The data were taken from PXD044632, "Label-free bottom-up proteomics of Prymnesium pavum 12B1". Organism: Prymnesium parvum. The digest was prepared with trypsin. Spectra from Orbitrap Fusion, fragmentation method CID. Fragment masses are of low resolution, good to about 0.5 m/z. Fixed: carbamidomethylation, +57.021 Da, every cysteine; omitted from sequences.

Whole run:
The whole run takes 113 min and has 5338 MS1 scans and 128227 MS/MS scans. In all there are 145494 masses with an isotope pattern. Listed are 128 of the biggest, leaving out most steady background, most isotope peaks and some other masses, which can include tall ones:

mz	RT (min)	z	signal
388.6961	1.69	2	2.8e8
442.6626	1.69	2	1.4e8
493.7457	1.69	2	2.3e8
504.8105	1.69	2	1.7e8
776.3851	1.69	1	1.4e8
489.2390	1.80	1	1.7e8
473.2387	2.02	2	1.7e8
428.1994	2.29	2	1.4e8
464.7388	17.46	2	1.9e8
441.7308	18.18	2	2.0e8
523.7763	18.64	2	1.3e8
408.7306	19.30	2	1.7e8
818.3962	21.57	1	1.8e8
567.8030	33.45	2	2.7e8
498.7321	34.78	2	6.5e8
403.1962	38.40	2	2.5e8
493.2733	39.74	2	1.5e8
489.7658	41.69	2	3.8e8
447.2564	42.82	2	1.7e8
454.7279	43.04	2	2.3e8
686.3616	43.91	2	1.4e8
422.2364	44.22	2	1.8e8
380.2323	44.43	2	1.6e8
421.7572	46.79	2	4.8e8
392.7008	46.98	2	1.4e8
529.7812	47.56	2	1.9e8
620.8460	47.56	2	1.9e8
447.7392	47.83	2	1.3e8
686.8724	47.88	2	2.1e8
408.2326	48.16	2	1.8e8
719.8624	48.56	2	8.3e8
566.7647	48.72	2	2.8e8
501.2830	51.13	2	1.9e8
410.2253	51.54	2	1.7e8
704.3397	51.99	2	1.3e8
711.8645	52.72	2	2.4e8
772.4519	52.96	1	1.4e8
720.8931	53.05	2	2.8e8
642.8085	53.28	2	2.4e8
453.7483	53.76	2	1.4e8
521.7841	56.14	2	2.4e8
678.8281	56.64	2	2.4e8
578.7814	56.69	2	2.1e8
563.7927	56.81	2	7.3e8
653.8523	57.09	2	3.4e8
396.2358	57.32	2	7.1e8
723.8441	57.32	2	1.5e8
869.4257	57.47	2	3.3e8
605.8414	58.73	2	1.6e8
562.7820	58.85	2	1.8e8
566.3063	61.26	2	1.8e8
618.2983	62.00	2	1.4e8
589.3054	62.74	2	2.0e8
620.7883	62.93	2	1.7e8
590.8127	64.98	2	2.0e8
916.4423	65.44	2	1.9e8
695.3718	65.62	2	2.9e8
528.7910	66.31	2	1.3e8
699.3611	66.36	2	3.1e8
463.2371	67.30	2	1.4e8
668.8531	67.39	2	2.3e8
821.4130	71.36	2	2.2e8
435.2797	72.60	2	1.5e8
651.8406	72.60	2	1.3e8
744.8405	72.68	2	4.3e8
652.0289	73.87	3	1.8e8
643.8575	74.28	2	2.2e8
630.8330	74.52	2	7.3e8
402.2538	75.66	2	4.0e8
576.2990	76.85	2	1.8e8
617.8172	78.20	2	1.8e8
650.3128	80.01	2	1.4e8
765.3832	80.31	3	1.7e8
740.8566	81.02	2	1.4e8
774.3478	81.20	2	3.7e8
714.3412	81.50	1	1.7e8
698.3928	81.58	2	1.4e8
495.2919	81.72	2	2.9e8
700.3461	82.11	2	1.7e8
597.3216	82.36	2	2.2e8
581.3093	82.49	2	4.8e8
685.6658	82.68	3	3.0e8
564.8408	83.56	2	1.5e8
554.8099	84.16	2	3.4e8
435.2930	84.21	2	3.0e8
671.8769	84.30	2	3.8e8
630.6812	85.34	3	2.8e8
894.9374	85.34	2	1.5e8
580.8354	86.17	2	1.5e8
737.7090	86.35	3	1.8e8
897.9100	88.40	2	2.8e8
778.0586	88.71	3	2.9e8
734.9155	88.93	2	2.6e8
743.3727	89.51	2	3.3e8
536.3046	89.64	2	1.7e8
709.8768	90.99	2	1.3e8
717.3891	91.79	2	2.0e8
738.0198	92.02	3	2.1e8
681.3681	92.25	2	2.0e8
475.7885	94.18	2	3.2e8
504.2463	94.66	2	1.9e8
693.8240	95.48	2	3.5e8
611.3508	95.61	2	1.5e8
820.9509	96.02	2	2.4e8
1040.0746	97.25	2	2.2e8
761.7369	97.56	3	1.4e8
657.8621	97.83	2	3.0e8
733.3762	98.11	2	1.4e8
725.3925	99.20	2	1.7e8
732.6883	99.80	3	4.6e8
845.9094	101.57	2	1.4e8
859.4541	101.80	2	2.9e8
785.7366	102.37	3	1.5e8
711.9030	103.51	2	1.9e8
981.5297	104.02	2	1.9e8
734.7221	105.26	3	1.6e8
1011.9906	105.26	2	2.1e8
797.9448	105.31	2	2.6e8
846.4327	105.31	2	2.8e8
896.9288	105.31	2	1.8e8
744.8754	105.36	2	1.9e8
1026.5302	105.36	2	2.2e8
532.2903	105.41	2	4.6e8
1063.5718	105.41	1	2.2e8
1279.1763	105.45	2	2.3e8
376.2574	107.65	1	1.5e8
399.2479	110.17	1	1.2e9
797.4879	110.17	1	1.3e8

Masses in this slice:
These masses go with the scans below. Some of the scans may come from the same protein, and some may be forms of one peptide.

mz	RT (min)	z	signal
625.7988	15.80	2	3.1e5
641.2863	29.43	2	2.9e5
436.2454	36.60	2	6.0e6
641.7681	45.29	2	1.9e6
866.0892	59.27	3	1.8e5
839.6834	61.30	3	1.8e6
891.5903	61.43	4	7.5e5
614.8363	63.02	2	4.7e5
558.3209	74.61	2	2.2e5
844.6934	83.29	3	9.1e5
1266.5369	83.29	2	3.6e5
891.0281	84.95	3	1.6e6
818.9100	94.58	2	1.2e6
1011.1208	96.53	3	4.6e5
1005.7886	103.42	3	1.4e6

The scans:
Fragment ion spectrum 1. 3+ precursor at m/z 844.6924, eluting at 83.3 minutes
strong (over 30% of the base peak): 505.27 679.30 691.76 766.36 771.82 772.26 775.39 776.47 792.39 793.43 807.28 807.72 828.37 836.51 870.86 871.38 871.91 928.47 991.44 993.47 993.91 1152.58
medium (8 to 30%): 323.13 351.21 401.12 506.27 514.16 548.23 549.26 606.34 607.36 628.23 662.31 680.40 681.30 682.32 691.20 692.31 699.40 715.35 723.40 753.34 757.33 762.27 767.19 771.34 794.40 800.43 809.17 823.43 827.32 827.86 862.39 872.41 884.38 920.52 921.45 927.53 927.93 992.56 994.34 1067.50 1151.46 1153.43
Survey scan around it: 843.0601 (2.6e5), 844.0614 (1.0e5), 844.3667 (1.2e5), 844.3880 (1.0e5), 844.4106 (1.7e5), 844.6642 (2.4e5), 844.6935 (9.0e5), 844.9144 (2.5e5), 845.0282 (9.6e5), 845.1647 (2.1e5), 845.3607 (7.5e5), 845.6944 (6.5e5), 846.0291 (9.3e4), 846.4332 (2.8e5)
Proposed peptides:
1) SNQAFMIQACPTSCGLCTPTCK, 90%
Protein: ShKT domain-containing protein (AB1Y20_019790, A0AB34JVN0)
Annotated peaks: y4 = 505.27, y5 = 606.34, y6 = 766.36, y12^2+ = 691.76, y13^2+ = 771.34, y14^2+ = 807.28, y15^2+ = 870.86, y16^2+ = 927.53, b4 = 401.12, b5 = 548.23, b6 = 679.30, b7 = 792.39, b8 = 920.52, b9 = 991.44, b10 = 1151.46, b15^2+ = 827.32, b16^2+ = 884.38, b6-NH3 = 662.31, b7-NH3 = 775.39, y4 M+1 = 506.27, b6 M+1 = 680.40, y6 M+1 = 767.19, b7 M+1 = 793.43, b9 M+1 = 992.56

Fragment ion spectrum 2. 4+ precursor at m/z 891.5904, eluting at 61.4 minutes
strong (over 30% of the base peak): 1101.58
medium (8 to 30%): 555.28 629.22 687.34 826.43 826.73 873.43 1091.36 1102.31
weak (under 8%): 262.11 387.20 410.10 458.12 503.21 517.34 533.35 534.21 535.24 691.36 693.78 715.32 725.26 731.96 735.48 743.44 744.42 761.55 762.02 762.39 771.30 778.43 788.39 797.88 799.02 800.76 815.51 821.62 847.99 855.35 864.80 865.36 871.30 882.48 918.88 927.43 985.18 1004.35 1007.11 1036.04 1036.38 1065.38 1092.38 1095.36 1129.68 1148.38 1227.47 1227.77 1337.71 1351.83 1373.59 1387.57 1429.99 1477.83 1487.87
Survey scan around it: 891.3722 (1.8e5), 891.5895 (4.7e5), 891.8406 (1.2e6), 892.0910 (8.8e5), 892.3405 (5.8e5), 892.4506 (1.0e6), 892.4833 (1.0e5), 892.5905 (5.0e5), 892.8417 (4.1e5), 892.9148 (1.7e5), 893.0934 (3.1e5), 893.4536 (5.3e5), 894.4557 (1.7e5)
Proposed peptides:
1) TCPVSCGVCGEECVDTHNDCPGWAADGQCHK, 99%
Protein: ShKT domain-containing protein (AB1Y20_019790, A0AB34JVN0)
Annotated peaks: y5 = 629.22, y7 = 815.51, y16^2+ = 927.43, y25^2+ = 1429.99, y29^3+ = 1101.58, b2 = 262.11, b4 = 458.12, y4-NH3 = 555.28, b6-H2O = 687.34

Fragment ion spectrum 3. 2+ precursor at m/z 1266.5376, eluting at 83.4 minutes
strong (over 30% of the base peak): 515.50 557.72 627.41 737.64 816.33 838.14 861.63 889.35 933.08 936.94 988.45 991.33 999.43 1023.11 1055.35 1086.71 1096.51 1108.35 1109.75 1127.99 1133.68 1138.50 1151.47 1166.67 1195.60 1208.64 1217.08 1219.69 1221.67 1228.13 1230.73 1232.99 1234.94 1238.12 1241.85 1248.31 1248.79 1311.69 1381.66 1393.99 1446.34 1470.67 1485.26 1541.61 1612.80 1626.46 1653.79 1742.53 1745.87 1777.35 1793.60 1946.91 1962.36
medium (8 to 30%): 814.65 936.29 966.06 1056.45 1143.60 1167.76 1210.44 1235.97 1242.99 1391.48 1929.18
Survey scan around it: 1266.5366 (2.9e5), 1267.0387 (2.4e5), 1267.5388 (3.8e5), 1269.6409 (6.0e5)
Proposed peptides:
1) SNQAFMIQACPTSCGLCTPTCK, 90%
Protein: ShKT domain-containing protein (AB1Y20_019790, A0AB34JVN0)
Annotated peaks: y8 = 936.29, y9 = 1096.51, y12 = 1381.66, y13 = 1541.61, y14 = 1612.80, b9 = 991.33, b10 = 1151.47, b11 = 1248.79, b15 = 1653.79

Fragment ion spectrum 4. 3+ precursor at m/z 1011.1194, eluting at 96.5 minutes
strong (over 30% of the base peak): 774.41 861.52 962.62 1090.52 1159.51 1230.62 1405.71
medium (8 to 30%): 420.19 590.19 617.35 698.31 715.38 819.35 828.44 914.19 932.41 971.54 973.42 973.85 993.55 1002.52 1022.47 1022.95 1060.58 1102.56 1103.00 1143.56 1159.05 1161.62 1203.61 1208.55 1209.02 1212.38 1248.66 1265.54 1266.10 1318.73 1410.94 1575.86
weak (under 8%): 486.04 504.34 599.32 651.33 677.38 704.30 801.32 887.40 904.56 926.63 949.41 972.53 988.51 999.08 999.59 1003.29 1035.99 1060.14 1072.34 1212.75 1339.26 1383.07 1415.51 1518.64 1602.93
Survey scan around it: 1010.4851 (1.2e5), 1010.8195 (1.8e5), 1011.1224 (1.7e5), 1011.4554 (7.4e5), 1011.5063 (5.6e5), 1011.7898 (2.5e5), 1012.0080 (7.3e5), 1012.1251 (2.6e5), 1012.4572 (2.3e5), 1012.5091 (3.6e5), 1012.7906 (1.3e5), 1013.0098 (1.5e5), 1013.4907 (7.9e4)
Proposed peptides:
1) NPGSM[Oxidation]LVLCPQSCGVCHDLEGTLKDEV, 90%
Protein: ShKT domain-containing protein (AB1Y20_019790, A0AB34JVN0)
Annotated peaks: y6 = 704.30, y12 = 1415.51, y17^2+ = 973.85, y18^2+ = 1022.95, y19^2+ = 1102.56, y20^2+ = 1159.51, y21^2+ = 1209.02, y22^2+ = 1265.54, y25^2+ = 1410.94, y26^3+ = 973.42, b7 = 715.38, b8 = 828.44, b9 = 988.51, b6-NH3 = 599.32, b7-NH3 = 698.31, b9-NH3 = 971.54

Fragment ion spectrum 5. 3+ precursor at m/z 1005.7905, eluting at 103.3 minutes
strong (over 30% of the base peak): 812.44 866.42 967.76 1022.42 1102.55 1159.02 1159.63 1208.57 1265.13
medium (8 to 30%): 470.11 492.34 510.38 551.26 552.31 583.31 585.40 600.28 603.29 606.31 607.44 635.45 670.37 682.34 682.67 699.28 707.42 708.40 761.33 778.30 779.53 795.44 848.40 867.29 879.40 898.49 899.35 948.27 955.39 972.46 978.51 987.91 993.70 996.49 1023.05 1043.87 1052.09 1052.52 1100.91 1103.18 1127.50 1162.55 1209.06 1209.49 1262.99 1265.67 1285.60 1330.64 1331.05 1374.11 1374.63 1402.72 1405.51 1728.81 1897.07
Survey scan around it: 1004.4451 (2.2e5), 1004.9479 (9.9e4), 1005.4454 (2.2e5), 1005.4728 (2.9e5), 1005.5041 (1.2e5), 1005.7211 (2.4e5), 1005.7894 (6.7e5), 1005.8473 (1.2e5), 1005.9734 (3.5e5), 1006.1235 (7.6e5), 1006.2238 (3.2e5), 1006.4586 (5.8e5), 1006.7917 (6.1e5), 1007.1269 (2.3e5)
Compared with scan 4, the neutral mass is about 15.99 Da lighter. The peaks in common include scan 4's y19^2+, y20^2+, y21^2+ and y22^2+. Shifted by that mass, divided by the ion's charge: that scan's b7 to 699.28, b8 to 812.44, b9 to 972.46, y25^2+ to 1402.72, y26^3+ to 967.76.
Proposed peptides:
1) NPGSMLVLCPQSCGVCHDLEGTLKDEV, 90%
Protein: ShKT domain-containing protein (AB1Y20_019790, A0AB34JVN0)
Annotated peaks: y5 = 603.29, y7 = 761.33, y15^2+ = 866.42, y18^2+ = 1022.42, y19^2+ = 1102.55, y20^2+ = 1159.02, y21^2+ = 1208.57, y22^2+ = 1265.13, y23^2+ = 1330.64, y24^2+ = 1374.11, y25^2+ = 1402.72, y26^3+ = 967.76, b6 = 600.28, b7 = 699.28, b8 = 812.44, b9 = 972.46, y5-H2O = 585.40, b5-NH3 = 470.11, b6-NH3 = 583.31, b8-NH3 = 795.44, b9-NH3 = 955.39, b10-NH3 = 1052.52, b7-NH3 or y18^3+ = 682.34

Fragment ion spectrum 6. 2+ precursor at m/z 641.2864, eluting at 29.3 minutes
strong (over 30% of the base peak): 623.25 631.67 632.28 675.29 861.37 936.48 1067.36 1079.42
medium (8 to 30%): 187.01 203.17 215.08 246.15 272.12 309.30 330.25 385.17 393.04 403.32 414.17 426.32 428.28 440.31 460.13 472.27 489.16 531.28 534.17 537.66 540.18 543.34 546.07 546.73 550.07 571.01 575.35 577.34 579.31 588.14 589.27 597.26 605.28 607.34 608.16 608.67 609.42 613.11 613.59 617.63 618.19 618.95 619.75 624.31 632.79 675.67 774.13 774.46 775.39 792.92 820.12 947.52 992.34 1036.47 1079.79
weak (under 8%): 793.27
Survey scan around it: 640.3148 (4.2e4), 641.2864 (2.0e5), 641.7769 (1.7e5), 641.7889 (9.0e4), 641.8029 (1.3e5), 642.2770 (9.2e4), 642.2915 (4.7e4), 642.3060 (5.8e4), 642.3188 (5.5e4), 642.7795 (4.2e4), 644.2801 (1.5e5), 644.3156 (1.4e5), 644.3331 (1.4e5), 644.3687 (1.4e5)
Proposed peptides:
1) TTSMSVGEDQAR, 99%
Protein: CUB domain-containing protein (AB1Y20_003792, A0AB34J7A8)
Annotated peaks: y2 = 246.15, y4 = 489.16, y5 = 618.19, y6 = 675.29, y7 = 774.46, y8 = 861.37, y9 = 992.34, y10 = 1079.42, b2 = 203.17, b6 = 607.34, b8 = 793.27, b10 = 1036.47, y4-NH3 = 472.27, b3-H2O = 272.12, b4-H2O = 403.32, b6-H2O = 589.27, precursor-H2O^2+ = 632.28

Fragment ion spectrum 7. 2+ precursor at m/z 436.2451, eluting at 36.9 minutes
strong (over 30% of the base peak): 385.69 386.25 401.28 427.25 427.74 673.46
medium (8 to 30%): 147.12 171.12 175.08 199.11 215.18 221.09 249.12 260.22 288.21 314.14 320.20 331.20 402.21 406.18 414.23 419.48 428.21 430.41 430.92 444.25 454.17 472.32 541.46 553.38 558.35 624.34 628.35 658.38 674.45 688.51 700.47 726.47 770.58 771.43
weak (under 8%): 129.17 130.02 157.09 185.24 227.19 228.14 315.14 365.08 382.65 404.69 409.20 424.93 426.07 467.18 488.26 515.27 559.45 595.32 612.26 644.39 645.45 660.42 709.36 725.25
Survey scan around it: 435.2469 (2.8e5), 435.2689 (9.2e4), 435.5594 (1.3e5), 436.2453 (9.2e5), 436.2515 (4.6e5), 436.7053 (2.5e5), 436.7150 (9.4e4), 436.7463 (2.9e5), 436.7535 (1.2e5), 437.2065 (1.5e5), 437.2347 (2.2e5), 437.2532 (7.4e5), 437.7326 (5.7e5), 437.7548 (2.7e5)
Proposed peptides:
1) DGAALSPLK, 85%
2) TPDANIIK, 5%
Protein: Uncharacterized protein (AB1Y20_015127, A0AB34JXL6)
Annotated peaks, assuming the first: y1 = 147.12, y2 = 260.22, y4 = 444.25, y6 = 628.35, b6 = 515.27, b7 = 612.26, b8 = 725.25, y1-H2O = 129.17, precursor-H2O^2+ = 427.25

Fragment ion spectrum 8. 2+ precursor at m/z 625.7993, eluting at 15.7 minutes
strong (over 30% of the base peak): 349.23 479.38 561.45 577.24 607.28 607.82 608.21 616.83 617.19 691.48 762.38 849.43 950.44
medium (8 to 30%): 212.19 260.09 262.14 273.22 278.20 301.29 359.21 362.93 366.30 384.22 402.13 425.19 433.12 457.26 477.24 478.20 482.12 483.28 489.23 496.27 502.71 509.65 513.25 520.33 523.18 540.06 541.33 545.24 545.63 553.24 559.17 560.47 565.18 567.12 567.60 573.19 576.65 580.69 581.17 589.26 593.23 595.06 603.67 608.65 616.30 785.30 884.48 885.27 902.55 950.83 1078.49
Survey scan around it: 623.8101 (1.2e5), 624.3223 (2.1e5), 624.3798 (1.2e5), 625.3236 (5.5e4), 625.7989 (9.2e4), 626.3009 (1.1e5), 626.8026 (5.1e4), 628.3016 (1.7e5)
Proposed peptides:
1) ATGATSANEVSSR, 99%
Protein: Kinesin-like protein (AB1Y20_000102, A0AB34K7I7)
Annotated peaks: y2 = 262.14, y3 = 349.23, y5 = 577.24, y6 = 691.48, y7 = 762.38, y8 = 849.43, y8^2+ = 425.19, y9 = 950.44, y11 = 1078.49, b4 = 301.29, b5 = 402.13, b6 = 489.23, b10 = 902.55, b3-H2O = 212.19, b5-H2O = 384.22, b9-H2O = 785.30, b10-H2O = 884.48, a4 = 273.22, precursor-H2O^2+ = 616.83

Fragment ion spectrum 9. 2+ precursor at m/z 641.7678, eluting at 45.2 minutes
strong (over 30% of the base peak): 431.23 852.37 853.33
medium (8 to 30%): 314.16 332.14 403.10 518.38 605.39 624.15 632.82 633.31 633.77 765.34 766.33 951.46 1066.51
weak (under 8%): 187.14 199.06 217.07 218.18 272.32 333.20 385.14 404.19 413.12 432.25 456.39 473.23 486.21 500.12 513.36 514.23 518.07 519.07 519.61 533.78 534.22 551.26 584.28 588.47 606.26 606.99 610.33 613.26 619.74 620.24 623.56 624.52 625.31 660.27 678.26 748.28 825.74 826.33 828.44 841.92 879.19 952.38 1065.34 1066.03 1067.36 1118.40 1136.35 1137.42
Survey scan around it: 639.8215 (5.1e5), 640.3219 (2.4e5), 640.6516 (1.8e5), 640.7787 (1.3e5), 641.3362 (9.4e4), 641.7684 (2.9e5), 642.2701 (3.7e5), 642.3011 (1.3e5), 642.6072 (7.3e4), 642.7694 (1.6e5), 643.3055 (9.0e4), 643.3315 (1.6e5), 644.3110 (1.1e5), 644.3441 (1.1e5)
Proposed peptides:
1) DTDVSCSNWAK, 99%
Protein: ShKT domain-containing protein (AB1Y20_019790, A0AB34JVN0)
Annotated peaks: y5 = 605.39, y7 = 852.37, y8 = 951.46, y9 = 1066.51, y9^2+ = 533.78, y10^2+ = 584.28, b2 = 217.07, b3 = 332.14, b4 = 431.23, b6 = 678.26, b9 = 1065.34, b10 = 1136.35, b2-H2O = 199.06, b3-H2O = 314.16, b4-H2O = 413.12, b6-H2O = 660.27, b10-H2O = 1118.40, a4 = 403.10, y4 or b5 = 518.38, y6 or b7 = 765.34, precursor-H2O^2+ = 632.82, b4 M+1 = 432.25, y5 M+1 = 606.26, y7 M+1 = 853.33, y8 M+1 = 952.38, y9 M+1 = 1067.36, b10 M+1 = 1137.42

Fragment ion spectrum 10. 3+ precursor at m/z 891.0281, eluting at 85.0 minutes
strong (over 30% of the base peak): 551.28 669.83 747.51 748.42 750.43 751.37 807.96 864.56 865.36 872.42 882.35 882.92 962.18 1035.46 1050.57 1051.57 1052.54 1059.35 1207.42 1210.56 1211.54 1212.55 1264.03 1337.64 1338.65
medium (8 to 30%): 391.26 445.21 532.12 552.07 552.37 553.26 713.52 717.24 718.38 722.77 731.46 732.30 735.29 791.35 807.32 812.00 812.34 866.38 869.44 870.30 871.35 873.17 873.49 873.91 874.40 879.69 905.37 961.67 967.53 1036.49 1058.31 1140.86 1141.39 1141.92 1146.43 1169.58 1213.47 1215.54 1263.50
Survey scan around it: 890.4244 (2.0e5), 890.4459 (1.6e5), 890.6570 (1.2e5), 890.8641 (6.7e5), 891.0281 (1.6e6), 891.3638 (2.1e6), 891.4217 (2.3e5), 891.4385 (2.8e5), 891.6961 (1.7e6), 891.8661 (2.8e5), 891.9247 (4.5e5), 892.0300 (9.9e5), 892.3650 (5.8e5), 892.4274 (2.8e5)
Proposed peptides:
1) DTHESCAAWTSSGACGENPDFMLK, 90%
Protein: ShKT domain-containing protein (AB1Y20_019790, A0AB34JVN0)
Annotated peaks: y3 = 391.26, y6 = 750.43, y7 = 864.56, y9 = 1050.57, y10 = 1210.56, y12 = 1338.65, y12^2+ = 669.83, y13^2+ = 713.52, y15^2+ = 807.32, b8 = 872.42, b14^2+ = 731.46, b18^2+ = 961.67, b21^2+ = 1140.86, b9 or b20-H2O^2+ = 1058.31, y6 M+1 = 751.37

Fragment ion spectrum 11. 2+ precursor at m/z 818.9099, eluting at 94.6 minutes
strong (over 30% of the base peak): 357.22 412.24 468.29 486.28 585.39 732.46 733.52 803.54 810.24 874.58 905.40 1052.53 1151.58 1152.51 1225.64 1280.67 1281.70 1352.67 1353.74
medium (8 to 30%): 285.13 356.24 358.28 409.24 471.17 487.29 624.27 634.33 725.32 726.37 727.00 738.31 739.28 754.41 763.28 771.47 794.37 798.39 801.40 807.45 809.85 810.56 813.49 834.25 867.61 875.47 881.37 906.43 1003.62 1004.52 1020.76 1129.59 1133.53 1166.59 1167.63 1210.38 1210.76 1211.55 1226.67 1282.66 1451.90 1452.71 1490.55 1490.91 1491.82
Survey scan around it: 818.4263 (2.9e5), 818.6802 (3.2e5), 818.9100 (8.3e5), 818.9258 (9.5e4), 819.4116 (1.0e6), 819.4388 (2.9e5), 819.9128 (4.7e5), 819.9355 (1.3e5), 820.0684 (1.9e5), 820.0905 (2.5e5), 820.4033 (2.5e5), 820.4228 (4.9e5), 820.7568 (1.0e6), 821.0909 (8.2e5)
Proposed peptides:
1) GQVADYEAAFVEPLK, 99%
Protein: Hemerythrin-like domain-containing protein (AB1Y20_012473, A0AB34IKY2)
Annotated peaks: y3 = 357.22, y4 = 486.28, y5 = 585.39, y6 = 732.46, y7 = 803.54, y8 = 874.58, y9 = 1003.62, y10 = 1166.59, y11 = 1281.70, y12 = 1352.67, y13 = 1451.90, y13^2+ = 726.37, b3 = 285.13, b4 = 356.24, b5 = 471.17, b6 = 634.33, b7 = 763.28, b8 = 834.25, b9 = 905.40, b10 = 1052.53, b11 = 1151.58, b12 = 1280.67, y4-H2O = 468.29, b11-H2O = 1133.53, precursor-H2O^2+ = 810.24, y3 M+1 = 358.28, y4 M+1 = 487.29, y6 M+1 = 733.52, y8 M+1 = 875.47, b9 M+1 = 906.43, y9 M+1 = 1004.52, b11 M+1 = 1152.51, y11 M+1 = 1282.66, y12 M+1 = 1353.74, y13 M+1 = 1452.71

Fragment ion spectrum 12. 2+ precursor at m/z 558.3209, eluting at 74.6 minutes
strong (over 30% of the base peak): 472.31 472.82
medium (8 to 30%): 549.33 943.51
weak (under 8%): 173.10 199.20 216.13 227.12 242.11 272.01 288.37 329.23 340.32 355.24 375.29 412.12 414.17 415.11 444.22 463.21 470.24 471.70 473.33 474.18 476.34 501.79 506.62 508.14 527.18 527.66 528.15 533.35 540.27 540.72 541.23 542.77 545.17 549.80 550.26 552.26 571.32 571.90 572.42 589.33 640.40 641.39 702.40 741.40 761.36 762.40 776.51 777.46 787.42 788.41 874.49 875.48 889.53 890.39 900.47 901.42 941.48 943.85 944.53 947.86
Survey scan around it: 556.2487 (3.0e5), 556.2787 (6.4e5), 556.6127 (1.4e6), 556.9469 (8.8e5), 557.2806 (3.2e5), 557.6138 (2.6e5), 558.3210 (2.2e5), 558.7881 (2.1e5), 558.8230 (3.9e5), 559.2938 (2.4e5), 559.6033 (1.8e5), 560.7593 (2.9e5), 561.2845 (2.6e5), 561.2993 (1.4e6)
Proposed peptides:
1) TAPGSLLTSIR, 99%
Protein: Uncharacterized protein (AB1Y20_000155, A0AB34K7B7)
Annotated peaks: y3 = 375.29, y4 = 476.34, y5 = 589.33, y9 = 943.51, y9^2+ = 472.31, b6 = 527.18, b8 = 741.40, a3 = 242.11, precursor-H2O^2+ = 549.33

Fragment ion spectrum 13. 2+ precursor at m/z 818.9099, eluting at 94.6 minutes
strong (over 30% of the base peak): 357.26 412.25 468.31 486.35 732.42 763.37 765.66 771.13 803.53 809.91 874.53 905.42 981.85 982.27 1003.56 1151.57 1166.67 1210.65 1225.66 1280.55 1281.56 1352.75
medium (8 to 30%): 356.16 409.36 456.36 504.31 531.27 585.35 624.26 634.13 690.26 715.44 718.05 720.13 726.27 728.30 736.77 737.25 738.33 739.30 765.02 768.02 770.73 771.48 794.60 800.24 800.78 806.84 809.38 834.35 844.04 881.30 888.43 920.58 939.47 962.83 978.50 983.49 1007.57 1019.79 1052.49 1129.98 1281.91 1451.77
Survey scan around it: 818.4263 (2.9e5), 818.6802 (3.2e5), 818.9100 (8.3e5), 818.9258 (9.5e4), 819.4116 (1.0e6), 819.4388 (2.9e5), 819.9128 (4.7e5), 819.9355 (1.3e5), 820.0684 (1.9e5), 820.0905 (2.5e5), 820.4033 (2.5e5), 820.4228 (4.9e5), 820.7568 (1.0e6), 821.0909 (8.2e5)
Same precursor as scan 11 and at about the same time. The peaks in common include that scan's y5, y6, y7, y8, y9, y10, y12 and y13.
Proposed peptides:
1) GQVADYEAAFVEPLK, 99%
Protein: Hemerythrin-like domain-containing protein (AB1Y20_012473, A0AB34IKY2)
Annotated peaks: y3 = 357.26, y4 = 486.35, y5 = 585.35, y6 = 732.42, y7 = 803.53, y8 = 874.53, y9 = 1003.56, y10 = 1166.67, y12 = 1352.75, y13 = 1451.77, b4 = 356.16, b7 = 763.37, b8 = 834.35, b9 = 905.42, b10 = 1052.49, b11 = 1151.57, b12 = 1280.55, y4-H2O = 468.31, y6-NH3 = 715.44, b9-NH3 = 888.43, precursor-H2O^2+ = 809.91

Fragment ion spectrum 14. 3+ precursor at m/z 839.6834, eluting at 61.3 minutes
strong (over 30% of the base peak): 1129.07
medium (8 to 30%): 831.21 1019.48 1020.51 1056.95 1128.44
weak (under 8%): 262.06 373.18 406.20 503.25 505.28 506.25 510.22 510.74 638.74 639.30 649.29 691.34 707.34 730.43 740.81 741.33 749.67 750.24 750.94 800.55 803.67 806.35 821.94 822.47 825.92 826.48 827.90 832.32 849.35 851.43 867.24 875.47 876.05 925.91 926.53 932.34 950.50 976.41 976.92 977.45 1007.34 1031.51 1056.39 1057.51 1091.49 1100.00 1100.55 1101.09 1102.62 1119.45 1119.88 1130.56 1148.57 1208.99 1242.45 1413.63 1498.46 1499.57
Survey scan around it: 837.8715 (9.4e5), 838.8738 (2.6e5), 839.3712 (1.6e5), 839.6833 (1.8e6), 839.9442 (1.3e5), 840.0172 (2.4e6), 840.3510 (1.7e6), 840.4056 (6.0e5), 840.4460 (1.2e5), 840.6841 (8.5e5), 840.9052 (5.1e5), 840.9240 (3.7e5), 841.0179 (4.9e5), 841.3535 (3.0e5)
Proposed peptides:
1) TCGSCTTVCVDKEPACADWATK, 99%
Protein: ShKT domain-containing protein (AB1Y20_019790, A0AB34JVN0)
Annotated peaks: y4 = 505.28, y6 = 691.34, y7 = 851.43, y9 = 1019.48, y9^2+ = 510.22, y10 = 1148.57, y11^2+ = 638.74, y14^2+ = 825.92, y15^2+ = 875.47, y16^2+ = 925.91, y18^2+ = 1056.95, y20^2+ = 1128.44, b2 = 262.06, b4 = 406.20, b8 = 867.24, b13 = 1498.46, y4 M+1 = 506.25, y9 M+1 = 1020.51, b13 M+1 = 1499.57

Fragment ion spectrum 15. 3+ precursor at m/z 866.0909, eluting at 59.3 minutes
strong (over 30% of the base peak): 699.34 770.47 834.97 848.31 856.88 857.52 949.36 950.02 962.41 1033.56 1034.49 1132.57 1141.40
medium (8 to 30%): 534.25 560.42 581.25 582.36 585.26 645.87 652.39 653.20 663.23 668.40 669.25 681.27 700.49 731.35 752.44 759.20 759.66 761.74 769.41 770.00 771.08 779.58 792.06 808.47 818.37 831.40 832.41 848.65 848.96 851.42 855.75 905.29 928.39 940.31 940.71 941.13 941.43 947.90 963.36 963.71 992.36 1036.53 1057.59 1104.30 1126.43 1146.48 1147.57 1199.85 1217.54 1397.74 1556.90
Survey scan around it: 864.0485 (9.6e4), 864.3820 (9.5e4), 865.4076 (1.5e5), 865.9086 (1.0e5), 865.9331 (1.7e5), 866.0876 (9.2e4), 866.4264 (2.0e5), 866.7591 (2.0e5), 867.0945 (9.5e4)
Proposed peptides:
1) RVDSAAQSELPQDTGLASAPNQANR, 90%
Protein: CUB domain-containing protein (AB1Y20_003792, A0AB34J7A8)
Annotated peaks: y7 = 770.47, y8 = 857.52, y9 = 928.39, y12 = 1199.85, b10 = 1057.59, b13 = 1397.74, b16^2+ = 834.97, b19^2+ = 949.36, y5-NH3 = 585.26, y7-H2O = 752.44, b6-H2O = 582.36, b19-H2O^2+ = 940.71, y6 or b13^2+ = 699.34

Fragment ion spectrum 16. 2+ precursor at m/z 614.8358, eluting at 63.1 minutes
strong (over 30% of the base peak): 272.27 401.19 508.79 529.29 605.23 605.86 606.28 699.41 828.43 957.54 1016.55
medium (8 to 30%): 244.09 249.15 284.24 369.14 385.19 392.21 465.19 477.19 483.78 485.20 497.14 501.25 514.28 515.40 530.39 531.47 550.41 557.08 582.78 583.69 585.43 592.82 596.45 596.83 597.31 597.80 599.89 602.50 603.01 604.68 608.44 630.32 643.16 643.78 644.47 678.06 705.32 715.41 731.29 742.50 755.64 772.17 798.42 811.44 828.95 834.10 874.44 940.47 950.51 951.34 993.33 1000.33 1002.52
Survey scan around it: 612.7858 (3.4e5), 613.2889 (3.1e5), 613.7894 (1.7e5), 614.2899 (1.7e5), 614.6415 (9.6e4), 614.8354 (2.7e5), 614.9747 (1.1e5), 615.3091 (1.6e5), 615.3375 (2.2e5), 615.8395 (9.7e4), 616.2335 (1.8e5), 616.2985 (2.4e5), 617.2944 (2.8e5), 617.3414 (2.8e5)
Proposed peptides:
1) LVAM[Oxidation]VNALEPR, 99%
Protein: Hemerythrin-like domain-containing protein (AB1Y20_012473, A0AB34IKY2)
Annotated peaks: y2 = 272.27, y3 = 401.19, y4 = 514.28, y5 = 585.43, y6 = 699.41, y7 = 798.42, y9 = 1016.55, y9^2+ = 508.79, b3 = 284.24, b6 = 644.47, b7 = 715.41, b8 = 828.43, b9 = 957.54, b8-NH3 = 811.44, b9-NH3 = 940.47, precursor-H2O^2+ = 605.86

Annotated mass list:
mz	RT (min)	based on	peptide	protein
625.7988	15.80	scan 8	ATGATSANEVSSR	Kinesin-like protein (A0AB34K7I7)
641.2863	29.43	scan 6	TTSMSVGEDQAR	CUB domain-containing protein (A0AB34J7A8)
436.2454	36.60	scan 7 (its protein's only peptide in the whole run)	DGAALSPLK	Uncharacterized protein (A0AB34JXL6) (rests on one peptide)
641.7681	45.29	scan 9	DTDVSCSNWAK	ShKT domain-containing protein (A0AB34JVN0)
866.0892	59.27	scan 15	RVDSAAQSELPQDTGLASAPNQANR	CUB domain-containing protein (A0AB34J7A8)
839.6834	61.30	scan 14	TCGSCTTVCVDKEPACADWATK	ShKT domain-containing protein (A0AB34JVN0)
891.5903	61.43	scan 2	TCPVSCGVCGEECVDTHNDCPGWAADGQCHK	ShKT domain-containing protein (A0AB34JVN0)
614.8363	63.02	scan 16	LVAM[Oxidation]VNALEPR	Hemerythrin-like domain-containing protein (A0AB34IKY2)
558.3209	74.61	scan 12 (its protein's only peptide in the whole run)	TAPGSLLTSIR	Uncharacterized protein (A0AB34K7B7) (rests on one peptide)
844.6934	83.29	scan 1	SNQAFMIQACPTSCGLCTPTCK	ShKT domain-containing protein (A0AB34JVN0)
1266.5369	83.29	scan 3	SNQAFMIQACPTSCGLCTPTCK	ShKT domain-containing protein (A0AB34JVN0)
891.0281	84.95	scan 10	DTHESCAAWTSSGACGENPDFMLK	ShKT domain-containing protein (A0AB34JVN0)
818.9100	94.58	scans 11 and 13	GQVADYEAAFVEPLK	Hemerythrin-like domain-containing protein (A0AB34IKY2)
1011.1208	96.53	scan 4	NPGSM[Oxidation]LVLCPQSCGVCHDLEGTLKDEV	ShKT domain-containing protein (A0AB34JVN0)
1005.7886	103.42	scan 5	NPGSMLVLCPQSCGVCHDLEGTLKDEV	ShKT domain-containing protein (A0AB34JVN0)

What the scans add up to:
- Scans 1, 2, 3, 4, 5, 9, 10 and 14: 6 peptides of ShKT domain-containing protein (AB1Y20_019790, A0AB34JVN0). These scans cover residues 65-75, 81-157, 208-229 and 235-261 of its 261 residues.
- Scans 6 and 15: 2 peptides of CUB domain-containing protein (AB1Y20_003792, A0AB34J7A8). These scans cover residues 2537-2548 and 2687-2711 of its 2732 residues.
- Scans 11, 13 and 16: 2 peptides of Hemerythrin-like domain-containing protein (AB1Y20_012473, A0AB34IKY2). These scans cover residues 160-170 and 264-278 of its 296 residues.